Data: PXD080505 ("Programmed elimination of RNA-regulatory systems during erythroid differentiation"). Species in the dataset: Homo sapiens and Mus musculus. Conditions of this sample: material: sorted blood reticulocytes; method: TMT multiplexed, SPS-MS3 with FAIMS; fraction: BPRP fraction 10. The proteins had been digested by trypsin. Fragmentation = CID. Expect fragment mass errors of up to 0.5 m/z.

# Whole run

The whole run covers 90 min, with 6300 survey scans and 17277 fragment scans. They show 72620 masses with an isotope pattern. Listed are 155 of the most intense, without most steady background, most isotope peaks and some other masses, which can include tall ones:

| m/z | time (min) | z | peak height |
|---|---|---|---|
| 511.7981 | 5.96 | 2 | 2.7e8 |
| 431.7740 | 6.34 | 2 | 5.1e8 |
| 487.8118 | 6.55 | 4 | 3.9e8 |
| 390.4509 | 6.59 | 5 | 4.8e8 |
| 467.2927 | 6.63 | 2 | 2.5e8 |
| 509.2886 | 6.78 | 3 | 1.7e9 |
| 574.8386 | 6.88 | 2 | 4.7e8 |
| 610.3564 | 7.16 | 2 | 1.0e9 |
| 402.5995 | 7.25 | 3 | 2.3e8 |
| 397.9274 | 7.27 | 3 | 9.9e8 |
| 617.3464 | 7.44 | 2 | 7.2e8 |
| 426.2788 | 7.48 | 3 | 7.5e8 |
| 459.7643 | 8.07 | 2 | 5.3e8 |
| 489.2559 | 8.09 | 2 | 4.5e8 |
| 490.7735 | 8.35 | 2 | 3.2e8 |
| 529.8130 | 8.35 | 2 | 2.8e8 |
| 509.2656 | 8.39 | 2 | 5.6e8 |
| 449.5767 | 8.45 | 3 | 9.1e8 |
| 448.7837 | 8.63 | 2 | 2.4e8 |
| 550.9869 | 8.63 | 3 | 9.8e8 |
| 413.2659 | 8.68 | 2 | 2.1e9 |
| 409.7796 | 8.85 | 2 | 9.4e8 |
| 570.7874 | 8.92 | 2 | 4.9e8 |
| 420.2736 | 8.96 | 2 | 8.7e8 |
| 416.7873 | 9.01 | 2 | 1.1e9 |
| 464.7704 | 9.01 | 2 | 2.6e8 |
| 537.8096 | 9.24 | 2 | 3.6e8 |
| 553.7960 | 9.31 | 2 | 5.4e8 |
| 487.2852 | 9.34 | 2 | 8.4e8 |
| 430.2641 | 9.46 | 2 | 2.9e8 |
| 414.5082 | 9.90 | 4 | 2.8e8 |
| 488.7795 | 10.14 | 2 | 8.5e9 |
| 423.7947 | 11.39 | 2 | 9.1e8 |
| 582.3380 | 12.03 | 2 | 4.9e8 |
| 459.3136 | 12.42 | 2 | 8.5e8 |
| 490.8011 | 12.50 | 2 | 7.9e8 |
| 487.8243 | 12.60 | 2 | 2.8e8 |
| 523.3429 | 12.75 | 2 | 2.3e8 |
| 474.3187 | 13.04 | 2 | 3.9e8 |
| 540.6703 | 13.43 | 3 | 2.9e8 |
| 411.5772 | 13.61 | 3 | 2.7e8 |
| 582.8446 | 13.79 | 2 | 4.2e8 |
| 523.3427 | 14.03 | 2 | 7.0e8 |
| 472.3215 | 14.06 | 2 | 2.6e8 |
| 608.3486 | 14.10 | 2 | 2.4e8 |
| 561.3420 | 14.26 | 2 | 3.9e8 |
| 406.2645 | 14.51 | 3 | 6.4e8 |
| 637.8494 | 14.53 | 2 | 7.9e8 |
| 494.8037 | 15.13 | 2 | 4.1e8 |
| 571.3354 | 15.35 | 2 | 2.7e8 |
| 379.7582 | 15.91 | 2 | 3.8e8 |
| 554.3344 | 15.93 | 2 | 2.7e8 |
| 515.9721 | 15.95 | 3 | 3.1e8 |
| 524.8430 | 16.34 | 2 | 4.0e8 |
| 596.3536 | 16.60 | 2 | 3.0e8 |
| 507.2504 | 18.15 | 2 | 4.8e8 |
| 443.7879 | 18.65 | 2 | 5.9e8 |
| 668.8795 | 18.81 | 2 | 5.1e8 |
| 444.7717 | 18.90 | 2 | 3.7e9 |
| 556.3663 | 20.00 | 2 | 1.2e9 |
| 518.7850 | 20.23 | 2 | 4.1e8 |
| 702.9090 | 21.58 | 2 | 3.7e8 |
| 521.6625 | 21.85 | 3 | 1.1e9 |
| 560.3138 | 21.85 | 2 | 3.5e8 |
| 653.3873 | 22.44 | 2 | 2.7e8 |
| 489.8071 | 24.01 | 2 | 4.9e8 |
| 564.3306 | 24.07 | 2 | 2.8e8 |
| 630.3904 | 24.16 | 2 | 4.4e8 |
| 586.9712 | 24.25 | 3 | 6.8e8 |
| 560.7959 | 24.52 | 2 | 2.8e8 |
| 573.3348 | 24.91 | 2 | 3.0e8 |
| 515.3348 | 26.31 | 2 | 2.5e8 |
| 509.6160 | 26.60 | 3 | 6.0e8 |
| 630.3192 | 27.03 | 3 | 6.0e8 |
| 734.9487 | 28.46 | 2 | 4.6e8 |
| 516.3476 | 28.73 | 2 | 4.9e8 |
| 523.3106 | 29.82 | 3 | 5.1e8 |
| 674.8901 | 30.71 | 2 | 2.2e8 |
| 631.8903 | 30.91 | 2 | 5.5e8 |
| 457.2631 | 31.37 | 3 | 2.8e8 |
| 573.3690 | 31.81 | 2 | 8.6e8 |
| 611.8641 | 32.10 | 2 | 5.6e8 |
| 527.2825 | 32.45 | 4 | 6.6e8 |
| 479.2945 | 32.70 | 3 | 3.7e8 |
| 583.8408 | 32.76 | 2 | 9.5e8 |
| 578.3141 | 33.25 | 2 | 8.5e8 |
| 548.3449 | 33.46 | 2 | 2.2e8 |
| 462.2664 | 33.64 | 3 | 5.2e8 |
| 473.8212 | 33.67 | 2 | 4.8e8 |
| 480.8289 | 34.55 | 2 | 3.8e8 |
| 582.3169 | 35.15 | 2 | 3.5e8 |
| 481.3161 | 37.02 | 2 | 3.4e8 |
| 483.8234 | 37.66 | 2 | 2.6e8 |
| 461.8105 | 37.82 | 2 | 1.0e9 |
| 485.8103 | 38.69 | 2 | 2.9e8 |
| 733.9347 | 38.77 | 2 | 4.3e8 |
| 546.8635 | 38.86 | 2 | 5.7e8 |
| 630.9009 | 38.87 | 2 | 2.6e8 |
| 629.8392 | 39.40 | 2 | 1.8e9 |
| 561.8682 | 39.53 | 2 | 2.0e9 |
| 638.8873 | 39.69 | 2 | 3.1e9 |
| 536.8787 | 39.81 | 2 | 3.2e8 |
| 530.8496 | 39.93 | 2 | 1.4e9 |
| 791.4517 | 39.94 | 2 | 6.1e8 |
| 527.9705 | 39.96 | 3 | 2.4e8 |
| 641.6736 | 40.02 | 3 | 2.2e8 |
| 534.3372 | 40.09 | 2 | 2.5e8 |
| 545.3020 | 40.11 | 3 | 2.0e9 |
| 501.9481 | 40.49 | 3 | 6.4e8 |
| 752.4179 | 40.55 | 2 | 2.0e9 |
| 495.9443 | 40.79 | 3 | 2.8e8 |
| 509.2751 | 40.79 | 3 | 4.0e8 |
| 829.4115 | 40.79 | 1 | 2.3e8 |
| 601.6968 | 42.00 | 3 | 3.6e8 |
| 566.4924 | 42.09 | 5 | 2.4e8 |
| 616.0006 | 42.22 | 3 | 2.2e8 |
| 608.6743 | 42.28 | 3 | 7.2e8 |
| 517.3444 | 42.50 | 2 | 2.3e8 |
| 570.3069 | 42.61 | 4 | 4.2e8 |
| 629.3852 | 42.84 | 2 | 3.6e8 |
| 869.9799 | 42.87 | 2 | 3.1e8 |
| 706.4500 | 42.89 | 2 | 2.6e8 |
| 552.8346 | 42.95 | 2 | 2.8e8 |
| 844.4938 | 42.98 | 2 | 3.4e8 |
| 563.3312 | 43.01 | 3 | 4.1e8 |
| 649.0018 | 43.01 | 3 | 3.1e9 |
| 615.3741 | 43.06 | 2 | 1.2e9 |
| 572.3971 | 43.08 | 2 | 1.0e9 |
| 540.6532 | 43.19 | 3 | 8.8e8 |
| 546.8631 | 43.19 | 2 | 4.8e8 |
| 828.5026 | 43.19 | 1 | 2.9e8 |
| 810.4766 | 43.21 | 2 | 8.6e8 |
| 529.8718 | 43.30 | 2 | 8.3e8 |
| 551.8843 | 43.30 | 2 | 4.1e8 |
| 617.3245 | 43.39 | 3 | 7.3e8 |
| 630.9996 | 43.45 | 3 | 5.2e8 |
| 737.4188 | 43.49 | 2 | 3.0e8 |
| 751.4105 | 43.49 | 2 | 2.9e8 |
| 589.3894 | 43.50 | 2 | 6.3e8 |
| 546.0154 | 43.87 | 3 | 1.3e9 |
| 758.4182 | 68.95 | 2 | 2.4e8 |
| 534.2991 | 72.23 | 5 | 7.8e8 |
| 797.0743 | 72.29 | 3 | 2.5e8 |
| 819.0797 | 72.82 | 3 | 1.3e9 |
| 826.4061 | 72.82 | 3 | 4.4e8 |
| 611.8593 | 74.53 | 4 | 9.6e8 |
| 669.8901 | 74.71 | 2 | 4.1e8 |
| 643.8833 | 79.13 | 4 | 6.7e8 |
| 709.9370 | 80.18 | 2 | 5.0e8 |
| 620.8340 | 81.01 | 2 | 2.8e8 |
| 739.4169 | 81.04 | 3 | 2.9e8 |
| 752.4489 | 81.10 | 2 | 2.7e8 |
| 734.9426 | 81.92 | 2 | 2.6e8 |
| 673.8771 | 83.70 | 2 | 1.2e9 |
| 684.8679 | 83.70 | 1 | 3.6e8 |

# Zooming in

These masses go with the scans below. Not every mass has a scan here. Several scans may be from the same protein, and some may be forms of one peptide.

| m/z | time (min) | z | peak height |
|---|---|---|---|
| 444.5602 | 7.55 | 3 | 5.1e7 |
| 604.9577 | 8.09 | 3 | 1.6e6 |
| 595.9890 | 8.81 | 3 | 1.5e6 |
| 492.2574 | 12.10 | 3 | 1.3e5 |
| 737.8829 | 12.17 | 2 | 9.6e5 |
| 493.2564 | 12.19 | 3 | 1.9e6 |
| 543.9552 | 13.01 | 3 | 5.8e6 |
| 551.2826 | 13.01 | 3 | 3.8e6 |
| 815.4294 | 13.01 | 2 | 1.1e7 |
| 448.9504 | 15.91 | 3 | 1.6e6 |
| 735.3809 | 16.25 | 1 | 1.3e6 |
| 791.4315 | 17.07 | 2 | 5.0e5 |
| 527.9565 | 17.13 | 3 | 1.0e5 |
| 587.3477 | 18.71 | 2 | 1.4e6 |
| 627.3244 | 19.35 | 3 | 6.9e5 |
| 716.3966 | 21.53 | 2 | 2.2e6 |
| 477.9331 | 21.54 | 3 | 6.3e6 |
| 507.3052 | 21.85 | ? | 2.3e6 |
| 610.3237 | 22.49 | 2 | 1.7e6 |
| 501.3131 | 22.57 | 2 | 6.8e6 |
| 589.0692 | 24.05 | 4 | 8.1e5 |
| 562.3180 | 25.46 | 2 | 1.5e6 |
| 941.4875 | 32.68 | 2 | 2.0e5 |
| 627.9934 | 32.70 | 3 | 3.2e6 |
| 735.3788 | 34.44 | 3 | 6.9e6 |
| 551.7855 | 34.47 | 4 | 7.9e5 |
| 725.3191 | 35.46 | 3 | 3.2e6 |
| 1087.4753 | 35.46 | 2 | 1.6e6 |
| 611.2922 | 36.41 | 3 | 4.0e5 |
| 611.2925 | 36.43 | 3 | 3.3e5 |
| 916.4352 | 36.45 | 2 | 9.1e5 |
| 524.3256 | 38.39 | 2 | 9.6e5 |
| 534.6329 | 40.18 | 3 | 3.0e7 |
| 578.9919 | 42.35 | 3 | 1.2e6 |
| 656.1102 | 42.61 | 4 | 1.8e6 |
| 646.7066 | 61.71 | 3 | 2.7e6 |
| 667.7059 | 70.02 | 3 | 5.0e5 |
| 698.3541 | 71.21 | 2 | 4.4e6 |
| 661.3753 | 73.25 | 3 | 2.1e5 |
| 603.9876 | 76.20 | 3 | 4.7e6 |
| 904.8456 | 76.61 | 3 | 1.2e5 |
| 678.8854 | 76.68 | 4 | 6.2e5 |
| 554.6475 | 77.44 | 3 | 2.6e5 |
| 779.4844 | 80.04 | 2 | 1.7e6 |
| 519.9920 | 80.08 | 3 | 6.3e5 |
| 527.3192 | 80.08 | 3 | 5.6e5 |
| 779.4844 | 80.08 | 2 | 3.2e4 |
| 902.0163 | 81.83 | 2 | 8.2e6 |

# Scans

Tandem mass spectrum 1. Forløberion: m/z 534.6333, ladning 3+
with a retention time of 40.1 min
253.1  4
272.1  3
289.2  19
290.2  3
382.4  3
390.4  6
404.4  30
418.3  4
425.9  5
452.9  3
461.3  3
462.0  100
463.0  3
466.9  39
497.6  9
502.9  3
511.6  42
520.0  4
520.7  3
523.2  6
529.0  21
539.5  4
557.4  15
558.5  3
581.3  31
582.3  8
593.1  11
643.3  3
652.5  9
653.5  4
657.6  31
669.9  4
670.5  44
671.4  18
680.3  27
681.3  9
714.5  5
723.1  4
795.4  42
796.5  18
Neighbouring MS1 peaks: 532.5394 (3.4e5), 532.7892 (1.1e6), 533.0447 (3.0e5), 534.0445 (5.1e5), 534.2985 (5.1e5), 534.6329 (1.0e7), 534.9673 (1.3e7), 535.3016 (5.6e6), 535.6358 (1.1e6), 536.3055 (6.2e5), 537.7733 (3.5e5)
Proposed sequence: [TMT6plex]-IITLHDVYENR (99%)
Fragment matches:
y2 289.2
y3 418.3
y4 581.3
y5 680.3
y6 795.4
y7++ 466.9
y8++ 523.2
b3 557.4
b4 670.5
b5++ 404.4
b6++ 462.0
b7++ 511.6
b8++ 593.1
b9++ 657.6
b10++ 714.5
y2-NH3 272.1
b4-H2O 652.5
p-H2O+++ 529.0
b3 M+1 558.5
y4 M+1 582.3
b4-H2O M+1 653.5
b4 M+1 671.4
y5 M+1 681.3
y6 M+1 796.5

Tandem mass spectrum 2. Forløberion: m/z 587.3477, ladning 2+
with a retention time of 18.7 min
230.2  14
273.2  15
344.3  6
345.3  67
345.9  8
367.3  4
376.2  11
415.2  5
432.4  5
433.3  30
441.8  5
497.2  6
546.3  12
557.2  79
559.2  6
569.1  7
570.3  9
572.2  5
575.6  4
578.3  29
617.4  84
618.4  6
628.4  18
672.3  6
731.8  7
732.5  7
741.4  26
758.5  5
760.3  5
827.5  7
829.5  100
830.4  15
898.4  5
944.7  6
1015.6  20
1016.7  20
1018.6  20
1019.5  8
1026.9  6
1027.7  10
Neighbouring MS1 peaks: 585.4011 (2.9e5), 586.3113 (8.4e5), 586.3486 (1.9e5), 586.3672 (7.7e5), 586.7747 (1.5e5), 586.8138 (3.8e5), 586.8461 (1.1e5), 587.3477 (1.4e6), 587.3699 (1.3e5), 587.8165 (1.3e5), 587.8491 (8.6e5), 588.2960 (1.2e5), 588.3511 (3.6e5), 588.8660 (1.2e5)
Proposed sequence: [TMT6plex]-DPDAIGK[TMT6plex] (99%)
Fragment matches:
y1 376.2
y2 433.3
y3 546.3
y4 617.4
y5 732.5
y6 829.5
b1 345.3
b3 557.2
b4 628.4
b5 741.4
p-H2O++ 578.3
y4 M+1 618.4
y6 M+1 830.4

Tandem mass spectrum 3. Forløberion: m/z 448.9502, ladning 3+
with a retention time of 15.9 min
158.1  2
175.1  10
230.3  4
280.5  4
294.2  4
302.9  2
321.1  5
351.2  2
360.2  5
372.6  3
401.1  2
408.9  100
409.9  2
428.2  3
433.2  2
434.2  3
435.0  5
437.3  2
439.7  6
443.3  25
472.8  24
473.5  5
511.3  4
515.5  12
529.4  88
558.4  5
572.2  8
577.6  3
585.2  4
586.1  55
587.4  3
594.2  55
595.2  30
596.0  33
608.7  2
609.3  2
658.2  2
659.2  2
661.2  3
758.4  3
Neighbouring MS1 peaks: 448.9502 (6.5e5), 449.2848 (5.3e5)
Proposed sequence: [TMT6plex]-K[TMT6plex]NDQLLR (95%)
Fragment matches:
y1 175.1
y6 758.4
b1 587.4
b3++ 408.9
b4++ 472.8
b6++ 586.1
y1-NH3 158.1
y4 or b5++ 529.4
p-H2O+++ 443.3

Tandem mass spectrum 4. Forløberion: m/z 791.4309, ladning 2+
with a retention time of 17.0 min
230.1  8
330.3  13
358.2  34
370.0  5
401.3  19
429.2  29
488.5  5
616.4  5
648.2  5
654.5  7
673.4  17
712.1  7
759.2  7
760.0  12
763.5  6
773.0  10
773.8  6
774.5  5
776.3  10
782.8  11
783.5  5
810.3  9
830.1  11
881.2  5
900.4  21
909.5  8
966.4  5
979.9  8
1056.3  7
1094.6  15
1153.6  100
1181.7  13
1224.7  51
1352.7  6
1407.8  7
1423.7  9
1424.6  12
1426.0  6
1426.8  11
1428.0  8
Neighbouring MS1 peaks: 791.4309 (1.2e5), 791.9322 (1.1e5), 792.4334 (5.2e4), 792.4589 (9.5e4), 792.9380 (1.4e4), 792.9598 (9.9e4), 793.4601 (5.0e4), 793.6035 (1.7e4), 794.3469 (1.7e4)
Proposed sequence: [TMT6plex]-QAPGVGAVGGASPER (99%)
Fragment matches:
y4 488.5
y6 616.4
y7 673.4
y10 900.4
y13 1153.6
y14 1224.7
b1 358.2
b2 429.2
b7 810.3
b8 909.5
b9 966.4
b11 1094.6
b12 1181.7
b14 1407.8
a1 330.3
a5 654.5
y3 or a2 401.3

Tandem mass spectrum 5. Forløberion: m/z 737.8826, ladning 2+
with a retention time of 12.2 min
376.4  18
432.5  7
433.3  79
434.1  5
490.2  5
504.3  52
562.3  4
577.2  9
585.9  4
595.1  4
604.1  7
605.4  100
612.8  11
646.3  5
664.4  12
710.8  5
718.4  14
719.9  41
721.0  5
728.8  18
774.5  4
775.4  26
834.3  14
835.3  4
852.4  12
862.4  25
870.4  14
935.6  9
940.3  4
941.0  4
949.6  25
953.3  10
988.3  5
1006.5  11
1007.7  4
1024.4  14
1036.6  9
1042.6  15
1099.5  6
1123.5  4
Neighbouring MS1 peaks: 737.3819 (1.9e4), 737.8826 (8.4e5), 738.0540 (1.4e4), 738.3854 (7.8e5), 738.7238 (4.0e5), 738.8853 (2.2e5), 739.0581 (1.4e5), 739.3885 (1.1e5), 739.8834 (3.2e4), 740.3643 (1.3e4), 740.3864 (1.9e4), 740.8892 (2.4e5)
Proposed sequence: YSTSSSSGLTAGK[TMT6plex] (99%)
Fragment matches:
y1 376.4
y2 433.3
y3 504.3
y4 605.4
y5 718.4
y6 775.4
y7 862.4
y8 949.6
y9 1036.6
y10 1123.5
y10++ 562.3
y11++ 612.8
b9 870.4
b11 1042.6
b12 1099.5
b6-H2O 595.1
b9-H2O 852.4
b11-H2O 1024.4
p-H2O++ 728.8

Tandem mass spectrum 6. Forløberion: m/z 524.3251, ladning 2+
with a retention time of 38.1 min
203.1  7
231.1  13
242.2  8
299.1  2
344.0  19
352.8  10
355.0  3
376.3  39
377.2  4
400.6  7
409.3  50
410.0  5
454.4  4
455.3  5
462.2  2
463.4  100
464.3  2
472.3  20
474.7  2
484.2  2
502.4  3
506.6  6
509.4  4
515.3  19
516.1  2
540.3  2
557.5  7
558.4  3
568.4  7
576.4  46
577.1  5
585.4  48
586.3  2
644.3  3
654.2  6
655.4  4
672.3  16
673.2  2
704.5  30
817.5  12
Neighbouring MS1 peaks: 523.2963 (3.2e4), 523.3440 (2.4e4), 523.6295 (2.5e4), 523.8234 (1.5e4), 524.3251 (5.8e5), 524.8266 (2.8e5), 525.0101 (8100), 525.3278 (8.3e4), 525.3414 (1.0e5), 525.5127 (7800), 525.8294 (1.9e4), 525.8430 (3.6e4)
Proposed sequence: MVLQLSK[TMT6plex] (99%)
Fragment matches:
y1 376.3
y2 463.4
y3 576.4
y4 704.5
y4++ 352.8
y5 817.5
y5++ 409.3
b2 231.1
b4 472.3
b5 585.4
b6 672.3
b4-H2O 454.4
b4-NH3 455.3
b5-NH3 568.4
a2 203.1
p-H2O++ 515.3
y1 M+1 377.2
y2 M+1 464.3
b5 M+1 586.3
b6 M+1 673.2

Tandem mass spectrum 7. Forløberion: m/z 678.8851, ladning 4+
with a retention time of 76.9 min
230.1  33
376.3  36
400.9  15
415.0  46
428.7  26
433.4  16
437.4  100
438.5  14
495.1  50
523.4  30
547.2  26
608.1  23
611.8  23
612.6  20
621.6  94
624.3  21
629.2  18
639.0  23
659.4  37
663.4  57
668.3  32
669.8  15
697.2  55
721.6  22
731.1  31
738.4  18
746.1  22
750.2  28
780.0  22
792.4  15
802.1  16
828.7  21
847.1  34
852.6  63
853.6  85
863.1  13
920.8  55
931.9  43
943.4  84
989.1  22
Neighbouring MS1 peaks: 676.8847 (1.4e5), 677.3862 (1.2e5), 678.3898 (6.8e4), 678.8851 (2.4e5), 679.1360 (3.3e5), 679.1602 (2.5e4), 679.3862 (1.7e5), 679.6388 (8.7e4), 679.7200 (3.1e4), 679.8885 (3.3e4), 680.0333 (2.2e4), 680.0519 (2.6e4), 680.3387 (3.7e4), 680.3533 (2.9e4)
Proposed sequence: [TMT6plex]-QLK[TMT6plex]PPAELYPEDINTFK[TMT6plex] and a sodium ion in place of a proton (+21.982 Da), position not fixed by the fragments (90%)
Fragment matches:
y1 376.3
y2 523.4
y3 624.3
y4 738.4
y6++ 495.1
y8++ 608.1
y10++ 746.1
y14++ 943.4
b3 828.7
b3++ 415.0
b6++ 547.2
b7++ 611.8
b8++ 668.3
b9++ 750.2
b11++ 863.1
b12++ 931.9

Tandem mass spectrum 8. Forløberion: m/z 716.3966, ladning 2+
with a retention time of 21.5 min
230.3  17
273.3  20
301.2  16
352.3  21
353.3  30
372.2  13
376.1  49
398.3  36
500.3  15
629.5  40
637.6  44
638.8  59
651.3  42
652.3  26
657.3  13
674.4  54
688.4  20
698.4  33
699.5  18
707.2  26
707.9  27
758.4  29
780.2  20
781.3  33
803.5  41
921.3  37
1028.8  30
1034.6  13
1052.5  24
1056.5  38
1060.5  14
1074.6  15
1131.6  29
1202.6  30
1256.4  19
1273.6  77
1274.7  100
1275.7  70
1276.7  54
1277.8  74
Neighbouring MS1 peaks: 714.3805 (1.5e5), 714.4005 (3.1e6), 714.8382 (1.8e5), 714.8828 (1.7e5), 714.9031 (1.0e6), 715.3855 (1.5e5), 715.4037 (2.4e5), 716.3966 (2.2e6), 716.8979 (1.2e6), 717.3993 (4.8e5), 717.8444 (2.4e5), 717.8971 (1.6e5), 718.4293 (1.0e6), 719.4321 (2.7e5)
Proposed sequence: [TMT6plex]-AAQEEYIK[TMT6plex] with a sodium ion in place of a proton (+21.982 Da) (unlocalised) (90%)
Fragment matches:
y1 376.1
y4 803.5
y6 1060.5
y7 1131.6
b1 301.2
b2 372.2
b3 500.3
b4 629.5
b5 780.2
b7 1056.5
a1 273.3
p-H2O++ 707.2

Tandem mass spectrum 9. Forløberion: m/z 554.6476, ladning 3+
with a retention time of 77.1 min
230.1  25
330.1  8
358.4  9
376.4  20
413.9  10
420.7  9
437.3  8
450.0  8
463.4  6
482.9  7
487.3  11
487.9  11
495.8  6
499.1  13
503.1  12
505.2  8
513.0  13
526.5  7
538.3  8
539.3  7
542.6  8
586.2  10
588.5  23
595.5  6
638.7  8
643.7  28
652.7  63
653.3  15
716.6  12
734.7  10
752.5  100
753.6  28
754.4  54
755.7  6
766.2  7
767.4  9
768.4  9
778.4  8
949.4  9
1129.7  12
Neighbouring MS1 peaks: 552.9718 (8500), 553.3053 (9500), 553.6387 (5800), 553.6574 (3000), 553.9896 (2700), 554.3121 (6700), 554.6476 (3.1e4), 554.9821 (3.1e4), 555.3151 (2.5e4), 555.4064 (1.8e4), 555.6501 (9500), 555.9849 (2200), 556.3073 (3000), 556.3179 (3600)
Proposed sequence: [TMT6plex]-QEVAVFVFDK[TMT6plex] with a sodium ion in place of a proton (+21.982 Da) (unlocalised) (70%)
Fragment matches:
y1 376.4
y6++ 503.1
y8++ 588.5
y9++ 652.7
b2 487.3
b3 586.2
a1 330.1
b1 or y1-H2O 358.4

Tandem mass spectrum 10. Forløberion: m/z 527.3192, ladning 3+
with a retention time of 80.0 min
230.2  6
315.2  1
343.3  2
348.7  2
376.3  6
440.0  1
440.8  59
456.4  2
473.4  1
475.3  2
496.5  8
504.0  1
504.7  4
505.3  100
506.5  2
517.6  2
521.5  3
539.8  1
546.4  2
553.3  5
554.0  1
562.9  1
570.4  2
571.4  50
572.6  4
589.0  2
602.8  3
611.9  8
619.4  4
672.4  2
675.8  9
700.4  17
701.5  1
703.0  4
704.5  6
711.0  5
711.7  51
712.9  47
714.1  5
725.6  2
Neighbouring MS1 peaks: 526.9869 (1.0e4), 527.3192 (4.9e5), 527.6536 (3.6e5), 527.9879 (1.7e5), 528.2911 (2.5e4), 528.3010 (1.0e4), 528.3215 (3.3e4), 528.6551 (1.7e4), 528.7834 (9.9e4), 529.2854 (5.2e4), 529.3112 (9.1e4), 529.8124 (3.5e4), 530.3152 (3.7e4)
Proposed sequence: unknown

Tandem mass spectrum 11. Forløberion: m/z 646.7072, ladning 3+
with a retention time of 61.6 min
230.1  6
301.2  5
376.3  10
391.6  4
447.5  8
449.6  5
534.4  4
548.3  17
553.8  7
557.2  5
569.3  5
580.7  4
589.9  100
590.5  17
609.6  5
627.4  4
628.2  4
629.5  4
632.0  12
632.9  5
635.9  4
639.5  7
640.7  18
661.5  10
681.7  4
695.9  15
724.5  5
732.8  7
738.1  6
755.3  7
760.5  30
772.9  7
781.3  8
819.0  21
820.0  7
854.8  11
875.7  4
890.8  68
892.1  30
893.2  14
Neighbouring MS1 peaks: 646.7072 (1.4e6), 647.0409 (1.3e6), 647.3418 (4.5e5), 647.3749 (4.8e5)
Proposed sequence: [TMT6plex]-AQQVSQGLDVLTAK[TMT6plex] with a sodium ion in place of a proton (+21.982 Da); the site is not settled (90%)
Fragment matches:
y1 376.3
y2 447.5
y3 548.3
y4 661.5
y5 760.5
y8++ 534.4
b1 301.2
b9++ 589.9
b11++ 695.9
b13-H2O++ 772.9
p-H2O+++ 640.7

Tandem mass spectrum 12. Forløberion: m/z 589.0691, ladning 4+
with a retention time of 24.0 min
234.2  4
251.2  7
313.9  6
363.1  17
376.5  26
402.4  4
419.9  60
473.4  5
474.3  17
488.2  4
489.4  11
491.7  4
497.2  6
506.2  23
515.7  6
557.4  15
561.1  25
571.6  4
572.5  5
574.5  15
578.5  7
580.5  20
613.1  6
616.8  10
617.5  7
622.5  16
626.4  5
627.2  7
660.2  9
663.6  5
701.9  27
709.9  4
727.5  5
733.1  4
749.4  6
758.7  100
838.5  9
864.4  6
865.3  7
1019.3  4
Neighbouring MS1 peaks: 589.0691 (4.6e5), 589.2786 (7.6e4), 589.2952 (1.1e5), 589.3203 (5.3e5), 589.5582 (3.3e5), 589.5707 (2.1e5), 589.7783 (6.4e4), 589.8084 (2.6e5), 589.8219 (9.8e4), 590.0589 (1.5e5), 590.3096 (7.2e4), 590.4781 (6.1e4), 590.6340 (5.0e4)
Proposed sequence: LHDK[TMT6plex]DPGEAAATYEHIK[TMT6plex] (99%)
Fragment matches:
y1 376.5
y2 489.4
y3 626.4
y3++ 313.9
y9++ 616.8
y12++ 758.7
y12+++ 506.2
y14+++ 663.6
y15+++ 701.9
b2 251.2
b5 838.5
b5++ 419.9
b8++ 561.1
b14++ 864.4
b15+++ 622.5
b16+++ 660.2
y8-H2O++ 572.5

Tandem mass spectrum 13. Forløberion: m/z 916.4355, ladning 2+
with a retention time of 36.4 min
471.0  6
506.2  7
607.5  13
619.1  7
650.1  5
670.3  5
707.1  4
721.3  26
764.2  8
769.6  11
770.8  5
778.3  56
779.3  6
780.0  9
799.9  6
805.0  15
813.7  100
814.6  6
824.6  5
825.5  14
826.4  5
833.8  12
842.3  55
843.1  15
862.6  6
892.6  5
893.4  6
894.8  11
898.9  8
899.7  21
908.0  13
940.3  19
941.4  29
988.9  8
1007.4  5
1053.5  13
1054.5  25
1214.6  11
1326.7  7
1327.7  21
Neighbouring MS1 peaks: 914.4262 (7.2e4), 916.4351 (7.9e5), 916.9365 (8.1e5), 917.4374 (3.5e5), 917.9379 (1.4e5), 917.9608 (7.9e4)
Proposed sequence: [TMT6plex]-SQHSGVDIC[Carbamidomethyl]INNAGM (99%)
Fragment matches:
y5 506.2
y6 619.1
y9 1007.4
b6 825.5
b7 940.3
b8 1053.5
b9++ 607.5
b10 1326.7
b12++ 778.3
b13++ 813.7
b14++ 842.3
b6 M+1 826.4

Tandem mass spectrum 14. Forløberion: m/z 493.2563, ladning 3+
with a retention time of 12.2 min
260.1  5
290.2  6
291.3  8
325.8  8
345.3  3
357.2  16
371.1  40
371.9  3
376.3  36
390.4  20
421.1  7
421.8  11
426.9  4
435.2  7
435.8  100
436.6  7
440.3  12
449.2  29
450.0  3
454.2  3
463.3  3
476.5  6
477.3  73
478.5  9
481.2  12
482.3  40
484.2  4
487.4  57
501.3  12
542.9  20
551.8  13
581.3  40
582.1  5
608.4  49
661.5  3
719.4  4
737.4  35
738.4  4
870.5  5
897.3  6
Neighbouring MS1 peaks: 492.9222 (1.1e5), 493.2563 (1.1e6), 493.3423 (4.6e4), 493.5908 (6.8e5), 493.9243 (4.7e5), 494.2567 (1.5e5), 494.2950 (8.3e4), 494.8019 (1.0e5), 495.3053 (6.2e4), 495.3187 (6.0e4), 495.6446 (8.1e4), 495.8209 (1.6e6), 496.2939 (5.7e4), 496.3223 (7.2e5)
Proposed sequence: [TMT6plex]-DHVC[Carbamidomethyl]EMTK[TMT6plex] (99%)
Fragment matches:
y1 376.3
y2 477.3
y3 608.4
y4 737.4
y5 897.3
y5++ 449.2
b1 345.3
b2 482.3
b3 581.3
b3++ 291.3
b4++ 371.1
b5 870.5
b5++ 435.8
b6++ 501.3
b7++ 551.8
y4-H2O 719.4
y5-H2O++ 440.3
b5-H2O++ 426.9
b7-H2O++ 542.9
p-H2O+++ 487.4
y2 M+1 478.5
y4 M+1 738.4

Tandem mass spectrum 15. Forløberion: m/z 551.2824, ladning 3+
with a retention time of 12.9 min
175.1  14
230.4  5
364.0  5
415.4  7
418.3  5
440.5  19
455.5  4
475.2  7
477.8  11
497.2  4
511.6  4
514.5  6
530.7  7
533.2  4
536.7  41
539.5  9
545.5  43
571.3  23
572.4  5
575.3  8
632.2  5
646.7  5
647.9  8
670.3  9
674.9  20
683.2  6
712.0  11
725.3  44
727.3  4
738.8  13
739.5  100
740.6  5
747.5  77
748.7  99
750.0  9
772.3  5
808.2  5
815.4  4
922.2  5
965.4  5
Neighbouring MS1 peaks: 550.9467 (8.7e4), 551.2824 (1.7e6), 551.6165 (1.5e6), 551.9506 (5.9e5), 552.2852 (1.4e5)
Proposed sequence: [TMT6plex]-GAGVGVGGGGTGVGGGER with a sodium ion in place of a proton (+21.982 Da); the site is not settled (90%)
Fragment matches:
y1 175.1
y4 440.5
y5 497.2
y16++ 647.9
b3 415.4
b4 514.5
b5 571.3
b6 670.3
b17++ 739.5
y12-NH3 965.4
p-H2O+++ 545.5
b5 M+1 572.4

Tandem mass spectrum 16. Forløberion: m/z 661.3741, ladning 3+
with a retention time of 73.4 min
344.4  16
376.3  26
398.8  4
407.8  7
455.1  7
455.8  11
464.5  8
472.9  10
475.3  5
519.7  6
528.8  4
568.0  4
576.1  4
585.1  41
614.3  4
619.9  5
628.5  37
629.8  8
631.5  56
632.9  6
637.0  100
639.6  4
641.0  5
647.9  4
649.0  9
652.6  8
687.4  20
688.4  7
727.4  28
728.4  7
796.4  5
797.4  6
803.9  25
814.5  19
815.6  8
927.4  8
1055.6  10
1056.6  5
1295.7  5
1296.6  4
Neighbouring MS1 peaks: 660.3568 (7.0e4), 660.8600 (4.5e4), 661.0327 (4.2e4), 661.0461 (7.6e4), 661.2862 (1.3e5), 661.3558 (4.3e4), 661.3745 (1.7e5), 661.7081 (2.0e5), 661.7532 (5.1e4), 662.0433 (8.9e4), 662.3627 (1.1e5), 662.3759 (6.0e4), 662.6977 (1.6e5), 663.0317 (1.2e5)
Proposed sequence: [TMT6plex]-LGDVISIQ[Ammonia-loss]PC[Carbamidomethyl]PDVK[TMT6plex] (75%)
Fragment matches:
y1 376.3
y2 475.3
y4 687.4
y4++ 344.4
y6++ 472.9
y7 1055.6
y8++ 585.1
y9++ 628.5
b4 614.3
b5 727.4
b6 814.5
b7++ 464.5
b10 1295.7
b13++ 803.9
b6-H2O 796.4
y4 M+1 688.4
b5 M+1 728.4
b6 M+1 815.6
y7 M+1 1056.6
b10 M+1 1296.6

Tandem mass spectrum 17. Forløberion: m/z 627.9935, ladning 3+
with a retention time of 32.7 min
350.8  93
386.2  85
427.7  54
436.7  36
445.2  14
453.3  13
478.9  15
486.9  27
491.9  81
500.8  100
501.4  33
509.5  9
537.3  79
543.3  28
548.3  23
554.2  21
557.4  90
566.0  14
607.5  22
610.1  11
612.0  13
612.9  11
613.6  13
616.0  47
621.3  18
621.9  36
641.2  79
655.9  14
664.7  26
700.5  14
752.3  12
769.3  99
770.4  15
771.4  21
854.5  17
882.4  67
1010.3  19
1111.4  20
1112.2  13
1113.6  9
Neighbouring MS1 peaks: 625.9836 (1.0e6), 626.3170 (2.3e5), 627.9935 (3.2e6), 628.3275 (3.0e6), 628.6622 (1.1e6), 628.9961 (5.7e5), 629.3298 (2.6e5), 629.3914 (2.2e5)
Proposed sequence: [TMT6plex]-LGHYATQLQSTYDR (99%)
Fragment matches:
y3 453.3
y4 554.2
y5 641.2
y6 769.3
y7 882.4
y8 1010.3
y9 1111.4
b3 537.3
b4 700.5
b4++ 350.8
b5 771.4
b5++ 386.2
b6++ 436.7
b7++ 500.8
b8 1113.6
b8++ 557.4
b9++ 621.3
b13++ 854.5
y6-NH3 752.3
b7-H2O++ 491.9
b8-H2O++ 548.3
b10-H2O++ 655.9

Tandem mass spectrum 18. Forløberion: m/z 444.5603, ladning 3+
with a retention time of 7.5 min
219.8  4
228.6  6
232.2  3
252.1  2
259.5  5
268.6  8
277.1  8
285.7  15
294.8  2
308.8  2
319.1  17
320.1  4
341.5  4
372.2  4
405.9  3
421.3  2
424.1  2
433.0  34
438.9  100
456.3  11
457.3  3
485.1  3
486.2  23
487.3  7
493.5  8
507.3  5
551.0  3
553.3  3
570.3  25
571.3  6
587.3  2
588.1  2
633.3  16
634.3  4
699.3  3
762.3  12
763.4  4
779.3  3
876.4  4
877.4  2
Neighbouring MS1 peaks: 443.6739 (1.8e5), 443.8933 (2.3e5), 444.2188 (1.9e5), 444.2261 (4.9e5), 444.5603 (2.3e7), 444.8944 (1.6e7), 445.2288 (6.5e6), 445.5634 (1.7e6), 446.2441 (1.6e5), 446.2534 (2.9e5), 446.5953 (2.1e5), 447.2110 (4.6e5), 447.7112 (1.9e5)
Proposed sequence: [TMT6plex]-AANFENHSGR (99%)
Fragment matches:
y2 232.2
y3 319.1
y4 456.3
y4++ 228.6
y5 570.3
y5++ 285.7
y6 699.3
b2 372.2
b3 486.2
b4 633.3
b5 762.3
b6 876.4
b8++ 551.0
y4 M+1 457.3
b3 M+1 487.3
y5 M+1 571.3
b4 M+1 634.3
b5 M+1 763.4
b6 M+1 877.4

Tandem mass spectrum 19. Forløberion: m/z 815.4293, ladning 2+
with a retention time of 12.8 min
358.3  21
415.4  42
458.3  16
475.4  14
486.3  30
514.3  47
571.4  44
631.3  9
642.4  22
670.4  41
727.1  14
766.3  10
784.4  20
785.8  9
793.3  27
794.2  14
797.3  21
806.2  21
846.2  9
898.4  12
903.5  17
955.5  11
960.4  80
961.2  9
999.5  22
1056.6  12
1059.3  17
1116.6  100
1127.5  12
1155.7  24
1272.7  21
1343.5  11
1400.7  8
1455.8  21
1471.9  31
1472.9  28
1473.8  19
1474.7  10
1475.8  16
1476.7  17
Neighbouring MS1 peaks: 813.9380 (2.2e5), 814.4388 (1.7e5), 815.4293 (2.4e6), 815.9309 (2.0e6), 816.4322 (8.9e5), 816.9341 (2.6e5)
Against scan 15, this peptide measures about 21.98 Da lighter. The peaks in common include that scan's b3, b4, b5 and b6. Moved by the same mass: scan 15's y5 to 475.4.
Proposed sequence: [TMT6plex]-GAGVGVGGGGTGVGGGER (99%)
Fragment matches:
y5 475.4
y7 631.3
y11 903.5
y12 960.4
y14 1116.6
y16 1272.7
b2 358.3
b3 415.4
b4 514.3
b5 571.4
b6 670.4
b8 784.4
b11 999.5
b12 1056.6
b13 1155.7
b17 1455.8
y5-NH3 458.3
a4 486.3
a6 642.4
y12 M+1 961.2

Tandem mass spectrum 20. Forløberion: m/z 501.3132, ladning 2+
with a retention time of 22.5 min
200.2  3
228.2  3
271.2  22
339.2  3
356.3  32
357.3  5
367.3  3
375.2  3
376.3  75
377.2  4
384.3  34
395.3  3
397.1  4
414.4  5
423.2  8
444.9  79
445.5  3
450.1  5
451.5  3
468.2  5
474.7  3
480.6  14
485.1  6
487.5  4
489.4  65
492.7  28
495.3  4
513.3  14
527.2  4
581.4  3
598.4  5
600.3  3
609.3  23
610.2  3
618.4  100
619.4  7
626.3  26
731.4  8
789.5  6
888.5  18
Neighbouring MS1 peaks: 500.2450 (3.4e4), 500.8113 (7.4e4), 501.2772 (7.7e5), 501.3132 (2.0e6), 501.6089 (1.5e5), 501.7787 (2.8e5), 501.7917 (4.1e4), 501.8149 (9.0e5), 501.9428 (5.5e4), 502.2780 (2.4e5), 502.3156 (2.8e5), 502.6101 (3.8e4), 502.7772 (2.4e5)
Proposed sequence: VGNIEIK[TMT6plex] (99%)
Fragment matches:
y1 376.3
y2 489.4
y3 618.4
y4 731.4
b3 271.2
b4 384.3
b5 513.3
b6 626.3
y3-H2O 600.3
b4-NH3 367.3
b5-H2O 495.3
b6-NH3 609.3
a4 356.3
a6 598.4
y1 M+1 377.2
b6-NH3 M+1 610.2
y3 M+1 619.4

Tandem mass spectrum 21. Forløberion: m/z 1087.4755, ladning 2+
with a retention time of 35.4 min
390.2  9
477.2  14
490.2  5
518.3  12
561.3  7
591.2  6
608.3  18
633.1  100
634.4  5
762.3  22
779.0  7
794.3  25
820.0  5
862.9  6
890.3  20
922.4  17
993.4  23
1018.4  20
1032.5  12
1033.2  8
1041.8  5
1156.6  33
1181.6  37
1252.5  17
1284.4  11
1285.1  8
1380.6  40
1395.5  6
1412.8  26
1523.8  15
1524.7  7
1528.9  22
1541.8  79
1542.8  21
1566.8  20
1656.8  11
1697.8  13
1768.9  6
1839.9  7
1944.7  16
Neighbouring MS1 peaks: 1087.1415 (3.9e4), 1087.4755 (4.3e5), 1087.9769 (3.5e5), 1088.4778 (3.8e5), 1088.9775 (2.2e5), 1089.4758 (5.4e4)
Proposed sequence: [TMT6plex]-C[Carbamidomethyl]QDEQQYAQWMAAC[Carbamidomethyl]R (99%)
Fragment matches:
y4 477.2
y5 608.3
y6 794.3
y7 922.4
y8 993.4
y9 1156.6
y10 1284.4
y11 1412.8
y12 1541.8
y13 1656.8
b1 390.2
b2 518.3
b3 633.1
b4 762.3
b5 890.3
b6 1018.4
b7 1181.6
b8 1252.5
b9 1380.6
b10 1566.8
b11 1697.8
b12 1768.9
b13 1839.9
y5-NH3 591.2
y11-NH3 1395.5
y12-H2O 1523.8
y13-H2O++ 820.0
a2 490.2
y12 M+1 1542.8

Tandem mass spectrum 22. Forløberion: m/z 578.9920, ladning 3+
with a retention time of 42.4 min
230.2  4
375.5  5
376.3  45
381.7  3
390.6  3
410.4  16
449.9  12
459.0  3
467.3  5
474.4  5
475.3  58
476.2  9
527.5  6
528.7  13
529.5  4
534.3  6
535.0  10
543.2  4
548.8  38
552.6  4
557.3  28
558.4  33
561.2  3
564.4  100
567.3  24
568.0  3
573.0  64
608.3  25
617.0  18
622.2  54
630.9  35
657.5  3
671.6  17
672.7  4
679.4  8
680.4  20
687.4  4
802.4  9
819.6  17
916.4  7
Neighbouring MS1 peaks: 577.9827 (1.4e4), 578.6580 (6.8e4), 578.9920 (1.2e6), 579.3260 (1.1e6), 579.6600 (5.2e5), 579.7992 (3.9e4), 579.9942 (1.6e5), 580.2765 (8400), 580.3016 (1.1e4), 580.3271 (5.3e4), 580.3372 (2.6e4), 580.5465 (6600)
Proposed sequence: [TMT6plex]-VVVC[Carbamidomethyl]DNGT[Dehydrated]GFVK[TMT6plex] (90%)
Fragment matches:
y1 376.3
y2 475.3
y4 679.4
y5++ 381.7
y6 819.6
y7++ 467.3
b3 527.5
b4 687.4
b5 802.4
b6 916.4
b8++ 528.7
b9++ 557.3
b10++ 630.9
b11++ 680.4
b6-H2O++ 449.9
b11-H2O++ 671.6
y6++ or b2-H2O 410.4
y3 or b10-H2O++ 622.2
p-H2O+++ 573.0
y2 M+1 476.2

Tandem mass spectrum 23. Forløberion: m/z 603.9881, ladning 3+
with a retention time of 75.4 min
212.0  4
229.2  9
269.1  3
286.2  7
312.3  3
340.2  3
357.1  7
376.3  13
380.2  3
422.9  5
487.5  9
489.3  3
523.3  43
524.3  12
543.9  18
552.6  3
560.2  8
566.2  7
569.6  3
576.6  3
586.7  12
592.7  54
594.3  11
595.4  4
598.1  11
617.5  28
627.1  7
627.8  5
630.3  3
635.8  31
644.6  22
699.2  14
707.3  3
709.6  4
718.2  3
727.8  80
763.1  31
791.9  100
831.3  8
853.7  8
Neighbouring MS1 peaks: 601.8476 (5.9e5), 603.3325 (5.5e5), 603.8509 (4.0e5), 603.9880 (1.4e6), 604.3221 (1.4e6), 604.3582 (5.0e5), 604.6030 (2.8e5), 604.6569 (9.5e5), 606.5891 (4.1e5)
Proposed sequence: NNGAGYFLEHLAFK[TMT6plex] (99%)
Fragment matches:
y1 376.3
y2 523.3
y3 594.3
y5++ 422.9
y6++ 487.5
y7++ 543.9
y8++ 617.5
y9++ 699.2
y10++ 727.8
y11++ 763.1
y12++ 791.9
b2 229.2
b3 286.2
b4 357.1
b12++ 644.6
b2-NH3 212.0
b3-NH3 269.1
b4-NH3 340.2
b6-NH3 560.2
p-H2O+++ 598.1
y2 M+1 524.3
y3 M+1 595.4

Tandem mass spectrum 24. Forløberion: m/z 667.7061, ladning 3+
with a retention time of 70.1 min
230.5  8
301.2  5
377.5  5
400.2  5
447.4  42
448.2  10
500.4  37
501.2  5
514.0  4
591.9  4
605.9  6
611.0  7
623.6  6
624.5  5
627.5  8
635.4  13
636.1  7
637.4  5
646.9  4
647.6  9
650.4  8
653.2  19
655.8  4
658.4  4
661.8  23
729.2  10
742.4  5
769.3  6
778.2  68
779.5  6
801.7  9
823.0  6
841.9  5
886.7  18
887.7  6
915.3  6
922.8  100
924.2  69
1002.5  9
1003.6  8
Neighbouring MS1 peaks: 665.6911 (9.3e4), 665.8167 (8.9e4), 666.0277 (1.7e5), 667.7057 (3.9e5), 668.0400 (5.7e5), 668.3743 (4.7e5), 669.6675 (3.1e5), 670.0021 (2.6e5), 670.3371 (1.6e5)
Proposed sequence: [TMT6plex]-AVVQVFEGTSGIDAK[TMT6plex] with a sodium ion in place of a proton (+21.982 Da); the site is not settled (90%)
Fragment matches:
y2 447.4
y8++ 500.4
y13++ 801.7
b1 301.2
b2 400.2
b4 627.5
b7 1002.5
b11++ 653.2
b13++ 778.2
y14-H2O++ 841.9
p-H2O+++ 661.8
y2 M+1 448.2

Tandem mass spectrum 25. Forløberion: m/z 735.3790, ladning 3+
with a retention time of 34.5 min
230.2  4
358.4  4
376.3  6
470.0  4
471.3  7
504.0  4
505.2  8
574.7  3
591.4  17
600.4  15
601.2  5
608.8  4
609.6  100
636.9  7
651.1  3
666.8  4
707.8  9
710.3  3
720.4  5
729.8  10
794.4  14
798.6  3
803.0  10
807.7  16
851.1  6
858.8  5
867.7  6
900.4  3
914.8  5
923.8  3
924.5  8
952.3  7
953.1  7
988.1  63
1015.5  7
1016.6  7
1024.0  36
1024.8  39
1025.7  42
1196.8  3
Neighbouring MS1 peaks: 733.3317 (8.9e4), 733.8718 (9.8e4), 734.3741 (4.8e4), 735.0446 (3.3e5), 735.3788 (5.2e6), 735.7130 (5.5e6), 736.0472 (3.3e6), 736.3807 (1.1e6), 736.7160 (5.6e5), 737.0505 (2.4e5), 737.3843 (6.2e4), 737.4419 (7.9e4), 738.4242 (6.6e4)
Proposed sequence: [TMT6plex]-AGLEQGSDAGYLAESQK[TMT6plex] with a sodium ion in place of a proton (+21.982 Da); the site is not settled (90%)
Fragment matches:
y1 376.3
y3 591.4
y4 720.4
y10++ 666.8
y13++ 803.0
y14++ 867.7
b3 471.3
b4 600.4
b8++ 505.2
b11++ 651.1
b12++ 707.8
b14++ 807.7
b15++ 851.1
b14-H2O++ 798.6
y13-NH3++ or y13-H2O++ 794.4
b4 M+1 601.2

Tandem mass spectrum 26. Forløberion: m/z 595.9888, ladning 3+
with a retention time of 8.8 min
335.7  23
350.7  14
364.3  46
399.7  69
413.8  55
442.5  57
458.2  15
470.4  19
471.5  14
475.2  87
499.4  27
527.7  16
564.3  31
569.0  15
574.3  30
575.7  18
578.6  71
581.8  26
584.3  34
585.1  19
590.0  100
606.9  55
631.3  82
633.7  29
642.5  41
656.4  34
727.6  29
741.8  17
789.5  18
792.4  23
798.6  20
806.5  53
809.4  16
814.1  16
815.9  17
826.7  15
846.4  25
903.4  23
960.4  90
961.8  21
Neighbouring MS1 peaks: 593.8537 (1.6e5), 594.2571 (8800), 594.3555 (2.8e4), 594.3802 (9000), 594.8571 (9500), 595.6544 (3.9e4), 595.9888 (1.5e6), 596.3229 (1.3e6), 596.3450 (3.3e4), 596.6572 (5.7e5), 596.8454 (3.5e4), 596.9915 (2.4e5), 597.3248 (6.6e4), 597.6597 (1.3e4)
Against scan 19, this peptide measures about 156.10 Da heavier. Shared peaks include scan 19's y5, y7, y11 and y12. Shifted by that mass: that scan's b5 to 727.6 (b6 here).
Proposed sequence: [TMT6plex]-RGAGVGVGGGGTGVGGGER (99%)
Fragment matches:
y5 475.2
y6 574.3
y7 631.3
y9 789.5
y10 846.4
y11 903.4
y12 960.4
b5++ 335.7
b6 727.6
b6++ 364.3
b7++ 413.8
b8++ 442.5
b10++ 499.4
b11++ 527.7
b12++ 578.6
b13++ 606.9
b14++ 656.4
b17++ 741.8
b18++ 806.5
y5-NH3 458.2
p-H2O+++ 590.0

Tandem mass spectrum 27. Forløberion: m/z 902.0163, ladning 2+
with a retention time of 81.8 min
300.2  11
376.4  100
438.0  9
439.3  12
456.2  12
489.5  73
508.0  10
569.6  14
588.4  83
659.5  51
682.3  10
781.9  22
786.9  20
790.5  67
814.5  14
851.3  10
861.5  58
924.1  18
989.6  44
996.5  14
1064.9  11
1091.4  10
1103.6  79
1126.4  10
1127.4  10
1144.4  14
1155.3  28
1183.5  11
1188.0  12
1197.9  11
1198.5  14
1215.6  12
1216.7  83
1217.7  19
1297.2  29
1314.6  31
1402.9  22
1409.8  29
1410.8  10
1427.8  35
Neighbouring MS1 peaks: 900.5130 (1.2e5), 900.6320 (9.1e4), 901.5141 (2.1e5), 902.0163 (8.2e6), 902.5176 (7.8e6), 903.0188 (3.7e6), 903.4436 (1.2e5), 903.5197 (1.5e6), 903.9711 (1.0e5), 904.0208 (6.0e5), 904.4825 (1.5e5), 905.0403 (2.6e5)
Proposed sequence: TEGLSVLNQAMAVIK[TMT6plex] (99%)
Fragment matches:
y1 376.4
y2 489.5
y3 588.4
y4 659.5
y5 790.5
y6 861.5
y7 989.6
y8 1103.6
y9 1216.7
y11 1402.9
y13++ 786.9
b8 814.5
b11 1144.4
b12 1215.6
b13 1314.6
b14 1427.8
b7-H2O 682.3
b10-NH3 996.5
b12-NH3 1198.5
b14-H2O 1409.8
y9 M+1 1217.7
b14-H2O M+1 1410.8

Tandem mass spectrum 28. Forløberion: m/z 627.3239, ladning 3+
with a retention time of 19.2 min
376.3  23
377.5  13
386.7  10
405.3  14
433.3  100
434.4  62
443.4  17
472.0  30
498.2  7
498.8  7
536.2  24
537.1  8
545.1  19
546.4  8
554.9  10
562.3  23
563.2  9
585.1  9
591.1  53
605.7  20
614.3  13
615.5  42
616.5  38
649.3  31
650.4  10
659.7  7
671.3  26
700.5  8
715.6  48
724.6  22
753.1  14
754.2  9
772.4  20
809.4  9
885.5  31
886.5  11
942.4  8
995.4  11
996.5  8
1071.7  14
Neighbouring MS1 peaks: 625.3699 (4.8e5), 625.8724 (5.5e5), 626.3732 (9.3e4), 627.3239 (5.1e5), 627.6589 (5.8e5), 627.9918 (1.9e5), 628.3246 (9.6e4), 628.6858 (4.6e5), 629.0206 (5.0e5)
Proposed sequence: [TMT6plex]-GGGGNVTLGEC[Carbamidomethyl]SEGK[TMT6plex] (99%)
Fragment matches:
y1 376.3
y2 433.3
y3 562.3
y4 649.3
y5 809.4
y5++ 405.3
y7 995.4
y7++ 498.2
y8++ 554.9
y9++ 605.7
b6 671.3
b7 772.4
b7++ 386.7
b8 885.5
b8++ 443.4
b9 942.4
b9++ 472.0
b10 1071.7
b10++ 536.2
b12++ 659.7
b13++ 724.6
b14++ 753.1
b13-H2O++ 715.6
y3 M+1 563.2
y4 M+1 650.4
b8 M+1 886.5
y7 M+1 996.5

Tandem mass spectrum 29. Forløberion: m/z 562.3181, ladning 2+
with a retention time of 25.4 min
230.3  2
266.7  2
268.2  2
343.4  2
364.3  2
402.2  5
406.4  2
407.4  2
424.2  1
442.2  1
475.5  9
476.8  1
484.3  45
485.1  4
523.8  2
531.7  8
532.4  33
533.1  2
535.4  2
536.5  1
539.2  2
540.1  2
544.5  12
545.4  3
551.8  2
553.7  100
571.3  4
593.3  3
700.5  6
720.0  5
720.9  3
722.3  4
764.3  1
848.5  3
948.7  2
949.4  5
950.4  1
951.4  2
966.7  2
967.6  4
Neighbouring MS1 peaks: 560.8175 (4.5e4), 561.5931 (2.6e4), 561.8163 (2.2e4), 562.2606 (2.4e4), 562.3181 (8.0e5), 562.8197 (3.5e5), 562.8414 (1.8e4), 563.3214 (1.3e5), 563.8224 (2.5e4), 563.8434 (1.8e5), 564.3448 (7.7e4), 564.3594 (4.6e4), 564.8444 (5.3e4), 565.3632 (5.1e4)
Proposed sequence: [TMT6plex]-IVEEINR plus a sodium ion in place of a proton (+21.982 Da), site not determined (90%)
Fragment matches:
y3 402.2
b3 571.3
b4 722.3
b6 949.4
p-H2O++ 553.7
b6 M+1 950.4

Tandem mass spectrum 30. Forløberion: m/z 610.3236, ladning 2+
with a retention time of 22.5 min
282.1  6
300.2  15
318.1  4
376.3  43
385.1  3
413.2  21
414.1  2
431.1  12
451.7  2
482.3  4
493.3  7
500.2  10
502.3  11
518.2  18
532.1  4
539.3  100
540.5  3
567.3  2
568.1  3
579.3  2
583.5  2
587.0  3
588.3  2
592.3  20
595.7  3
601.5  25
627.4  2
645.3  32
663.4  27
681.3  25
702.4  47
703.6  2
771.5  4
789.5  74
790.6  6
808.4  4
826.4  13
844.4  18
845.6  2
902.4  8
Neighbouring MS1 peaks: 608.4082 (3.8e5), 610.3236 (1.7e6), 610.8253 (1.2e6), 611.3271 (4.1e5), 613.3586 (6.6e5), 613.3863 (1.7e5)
Proposed sequence: DTTLSYYK[TMT6plex] (99%)
Fragment matches:
y1 376.3
y2 539.3
y3 702.4
y4 789.5
y5 902.4
y5++ 451.7
y6++ 502.3
b3 318.1
b4 431.1
b5 518.2
b6 681.3
b7 844.4
y4-H2O 771.5
y6-H2O++ 493.3
b3-H2O 300.2
b4-H2O 413.2
b5-H2O 500.2
b6-H2O 663.4
b7-H2O 826.4
p-H2O++ 601.5
b4-H2O M+1 414.1
y2 M+1 540.5
y4 M+1 790.6

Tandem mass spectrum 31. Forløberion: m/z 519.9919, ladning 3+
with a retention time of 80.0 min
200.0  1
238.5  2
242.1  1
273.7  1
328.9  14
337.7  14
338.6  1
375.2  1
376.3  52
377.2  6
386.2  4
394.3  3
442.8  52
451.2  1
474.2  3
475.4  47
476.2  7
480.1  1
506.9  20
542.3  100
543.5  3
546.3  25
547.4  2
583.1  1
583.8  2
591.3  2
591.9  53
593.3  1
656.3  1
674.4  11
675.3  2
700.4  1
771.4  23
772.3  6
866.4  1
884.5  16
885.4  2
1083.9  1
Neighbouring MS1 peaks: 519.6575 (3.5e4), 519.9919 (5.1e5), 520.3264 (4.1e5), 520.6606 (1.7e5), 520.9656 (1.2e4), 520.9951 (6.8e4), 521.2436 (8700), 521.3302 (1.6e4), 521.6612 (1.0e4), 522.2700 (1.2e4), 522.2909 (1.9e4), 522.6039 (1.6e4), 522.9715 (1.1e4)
Proposed sequence: [TMT6plex]-LLDEAIQAVK[TMT6plex] (99%)
Fragment matches:
y1 376.3
y2 475.4
y3 546.3
y4 674.4
y4++ 337.7
y5++ 394.3
b4 700.4
b5 771.4
b5++ 386.2
b6 884.5
b6++ 442.8
b7++ 506.9
b8++ 542.3
b9++ 591.9
y4-H2O++ 328.9
y2 M+1 476.2
y3 M+1 547.4
y4 M+1 675.3
b5 M+1 772.3
b6 M+1 885.4

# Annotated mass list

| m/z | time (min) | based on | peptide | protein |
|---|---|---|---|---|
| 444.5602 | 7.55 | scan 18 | [TMT6plex]-AANFENHSGR | Vcl |
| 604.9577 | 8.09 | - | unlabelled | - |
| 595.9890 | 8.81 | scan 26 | [TMT6plex]-RGAGVGVGGGGTGVGGGER | Otud5 |
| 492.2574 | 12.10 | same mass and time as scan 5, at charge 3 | YSTSSSSGLTAGK[TMT6plex] | Immt |
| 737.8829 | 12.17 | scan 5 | YSTSSSSGLTAGK[TMT6plex] | Immt |
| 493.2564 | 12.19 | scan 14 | [TMT6plex]-DHVC[Carbamidomethyl]EMTK[TMT6plex] | Tax1bp1 |
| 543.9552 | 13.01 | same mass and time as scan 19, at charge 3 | [TMT6plex]-GAGVGVGGGGTGVGGGER | Otud5 |
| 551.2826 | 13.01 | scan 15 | [TMT6plex]-GAGVGVGGGGTGVGGGER + a sodium ion in place of a proton (+21.982 Da) (site open) | Otud5 |
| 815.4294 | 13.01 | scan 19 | [TMT6plex]-GAGVGVGGGGTGVGGGER | Otud5 |
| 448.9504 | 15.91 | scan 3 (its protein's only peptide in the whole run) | [TMT6plex]-K[TMT6plex]NDQLLR | Inpp5k (rests on one peptide) |
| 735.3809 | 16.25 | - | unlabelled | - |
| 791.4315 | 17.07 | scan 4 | [TMT6plex]-QAPGVGAVGGASPER | Otud5 |
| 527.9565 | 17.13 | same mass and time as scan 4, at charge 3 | [TMT6plex]-QAPGVGAVGGASPER | Otud5 |
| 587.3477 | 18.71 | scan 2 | [TMT6plex]-DPDAIGK[TMT6plex] | Casp6 |
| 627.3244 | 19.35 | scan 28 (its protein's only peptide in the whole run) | [TMT6plex]-GGGGNVTLGEC[Carbamidomethyl]SEGK[TMT6plex] | Htt (rests on one peptide) |
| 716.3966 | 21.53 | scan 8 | [TMT6plex]-AAQEEYIK[TMT6plex] and a sodium ion in place of a proton (+21.982 Da), position not fixed by the fragments | Aldoa |
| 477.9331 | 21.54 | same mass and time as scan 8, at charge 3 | [TMT6plex]-AAQEEYIK[TMT6plex] plus a sodium ion in place of a proton (+21.982 Da), site not determined | Aldoa |
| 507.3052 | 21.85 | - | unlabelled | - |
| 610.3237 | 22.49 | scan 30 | DTTLSYYK[TMT6plex] | Fermt3 |
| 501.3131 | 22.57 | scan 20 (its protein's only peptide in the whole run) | VGNIEIK[TMT6plex] | Actr2 (rests on one peptide) |
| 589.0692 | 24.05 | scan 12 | LHDK[TMT6plex]DPGEAAATYEHIK[TMT6plex] | Dhrs11 |
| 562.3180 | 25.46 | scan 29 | [TMT6plex]-IVEEINR with a sodium ion in place of a proton (+21.982 Da); the site is not settled | Fermt3 (or a close relative) |
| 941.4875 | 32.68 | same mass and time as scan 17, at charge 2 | [TMT6plex]-LGHYATQLQSTYDR | Stat5b |
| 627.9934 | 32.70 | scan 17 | [TMT6plex]-LGHYATQLQSTYDR | Stat5b |
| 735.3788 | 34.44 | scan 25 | [TMT6plex]-AGLEQGSDAGYLAESQK[TMT6plex] and a sodium ion in place of a proton (+21.982 Da), position not fixed by the fragments | Hadha |
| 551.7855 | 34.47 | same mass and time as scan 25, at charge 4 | [TMT6plex]-AGLEQGSDAGYLAESQK[TMT6plex] with a sodium ion in place of a proton (+21.982 Da) (unlocalised) | Hadha |
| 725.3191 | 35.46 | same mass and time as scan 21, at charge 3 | [TMT6plex]-C[Carbamidomethyl]QDEQQYAQWMAAC[Carbamidomethyl]R | Fermt3 |
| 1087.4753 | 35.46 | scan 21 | [TMT6plex]-C[Carbamidomethyl]QDEQQYAQWMAAC[Carbamidomethyl]R | Fermt3 |
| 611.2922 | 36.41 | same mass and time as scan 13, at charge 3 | [TMT6plex]-SQHSGVDIC[Carbamidomethyl]INNAGM | Dhrs11 |
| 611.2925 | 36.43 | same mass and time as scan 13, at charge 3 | [TMT6plex]-SQHSGVDIC[Carbamidomethyl]INNAGM | Dhrs11 |
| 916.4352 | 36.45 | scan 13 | [TMT6plex]-SQHSGVDIC[Carbamidomethyl]INNAGM | Dhrs11 |
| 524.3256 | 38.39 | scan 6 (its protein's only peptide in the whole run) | MVLQLSK[TMT6plex] | Cnot9 (rests on one peptide) |
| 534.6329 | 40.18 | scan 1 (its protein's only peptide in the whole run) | [TMT6plex]-IITLHDVYENR | Dapk2 (rests on one peptide) |
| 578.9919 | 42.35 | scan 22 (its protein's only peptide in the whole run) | [TMT6plex]-VVVC[Carbamidomethyl]DNGT[Dehydrated]GFVK[TMT6plex] | Actr2 (rests on one peptide) |
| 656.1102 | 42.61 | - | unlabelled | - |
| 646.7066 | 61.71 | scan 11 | [TMT6plex]-AQQVSQGLDVLTAK[TMT6plex] and a sodium ion in place of a proton (+21.982 Da), position not fixed by the fragments | Vcl |
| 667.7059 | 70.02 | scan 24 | [TMT6plex]-AVVQVFEGTSGIDAK[TMT6plex] + a sodium ion in place of a proton (+21.982 Da) (site open) | Atp6v1b2 |
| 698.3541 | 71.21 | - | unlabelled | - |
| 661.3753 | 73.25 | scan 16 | [TMT6plex]-LGDVISIQ[Ammonia-loss]PC[Carbamidomethyl]PDVK[TMT6plex] (uncertain) | Vcp, if the peptide is right |
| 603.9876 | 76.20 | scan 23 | NNGAGYFLEHLAFK[TMT6plex] | Uqcrc1 |
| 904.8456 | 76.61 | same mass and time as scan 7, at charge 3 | [TMT6plex]-QLK[TMT6plex]PPAELYPEDINTFK[TMT6plex] and a sodium ion in place of a proton (+21.982 Da), position not fixed by the fragments | Immt |
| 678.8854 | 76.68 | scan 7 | [TMT6plex]-QLK[TMT6plex]PPAELYPEDINTFK[TMT6plex] + a sodium ion in place of a proton (+21.982 Da) (site open) | Immt |
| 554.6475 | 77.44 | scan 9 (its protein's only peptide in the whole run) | [TMT6plex]-QEVAVFVFDK[TMT6plex], carrying a sodium ion in place of a proton (+21.982 Da) at an undetermined site (uncertain) | Scyl2, if the peptide is right (rests on one peptide) |
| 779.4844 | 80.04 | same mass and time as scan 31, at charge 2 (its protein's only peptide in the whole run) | [TMT6plex]-LLDEAIQAVK[TMT6plex] | Vps35 (rests on one peptide) |
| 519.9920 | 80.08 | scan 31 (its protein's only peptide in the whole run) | [TMT6plex]-LLDEAIQAVK[TMT6plex] | Vps35 (rests on one peptide) |
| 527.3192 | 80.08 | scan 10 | unlabelled | - |
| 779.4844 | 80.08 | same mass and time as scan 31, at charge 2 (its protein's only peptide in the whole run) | [TMT6plex]-LLDEAIQAVK[TMT6plex] | Vps35 (rests on one peptide) |
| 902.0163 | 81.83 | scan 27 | TEGLSVLNQAMAVIK[TMT6plex] | Eif2s1 |

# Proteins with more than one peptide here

- Scans 4, 15, 19 and 26: 3 peptides of OTU domain-containing protein 5 (Otud5, Q3U2S4). These scans cover residues 32-50 and 154-168 of its 566 residues.
- Scans 5 and 7: 2 peptides of MICOS complex subunit Mic60 (Immt, Q8CAQ8). These scans cover residues 33-45 and 672-688 of its 757 residues.
- Scans 11 and 18: 2 peptides of Vinculin (Vcl, Q64727). These scans cover residues 353-366 and 630-639 of its 1066 residues.
- Scans 12 and 13: 2 peptides of Dehydrogenase/reductase SDR family member 11 (Dhrs11, Q3U0B3). These scans cover residues 86-100 and 209-225 of its 260 residues.
- Scans 20 and 22: 2 peptides of Actin-related protein 2 (Actr2, P61161). These scans cover residues 8-19 and 47-53 of its 394 residues.
- Scans 21, 29 and 30: 3 peptides of Fermitin family homolog 3 (Fermt3, Q8K1B8). These scans cover residues 49-55, 378-385 and 435-449 of its 665 residues. 1 of the peptides could also come from a close relative.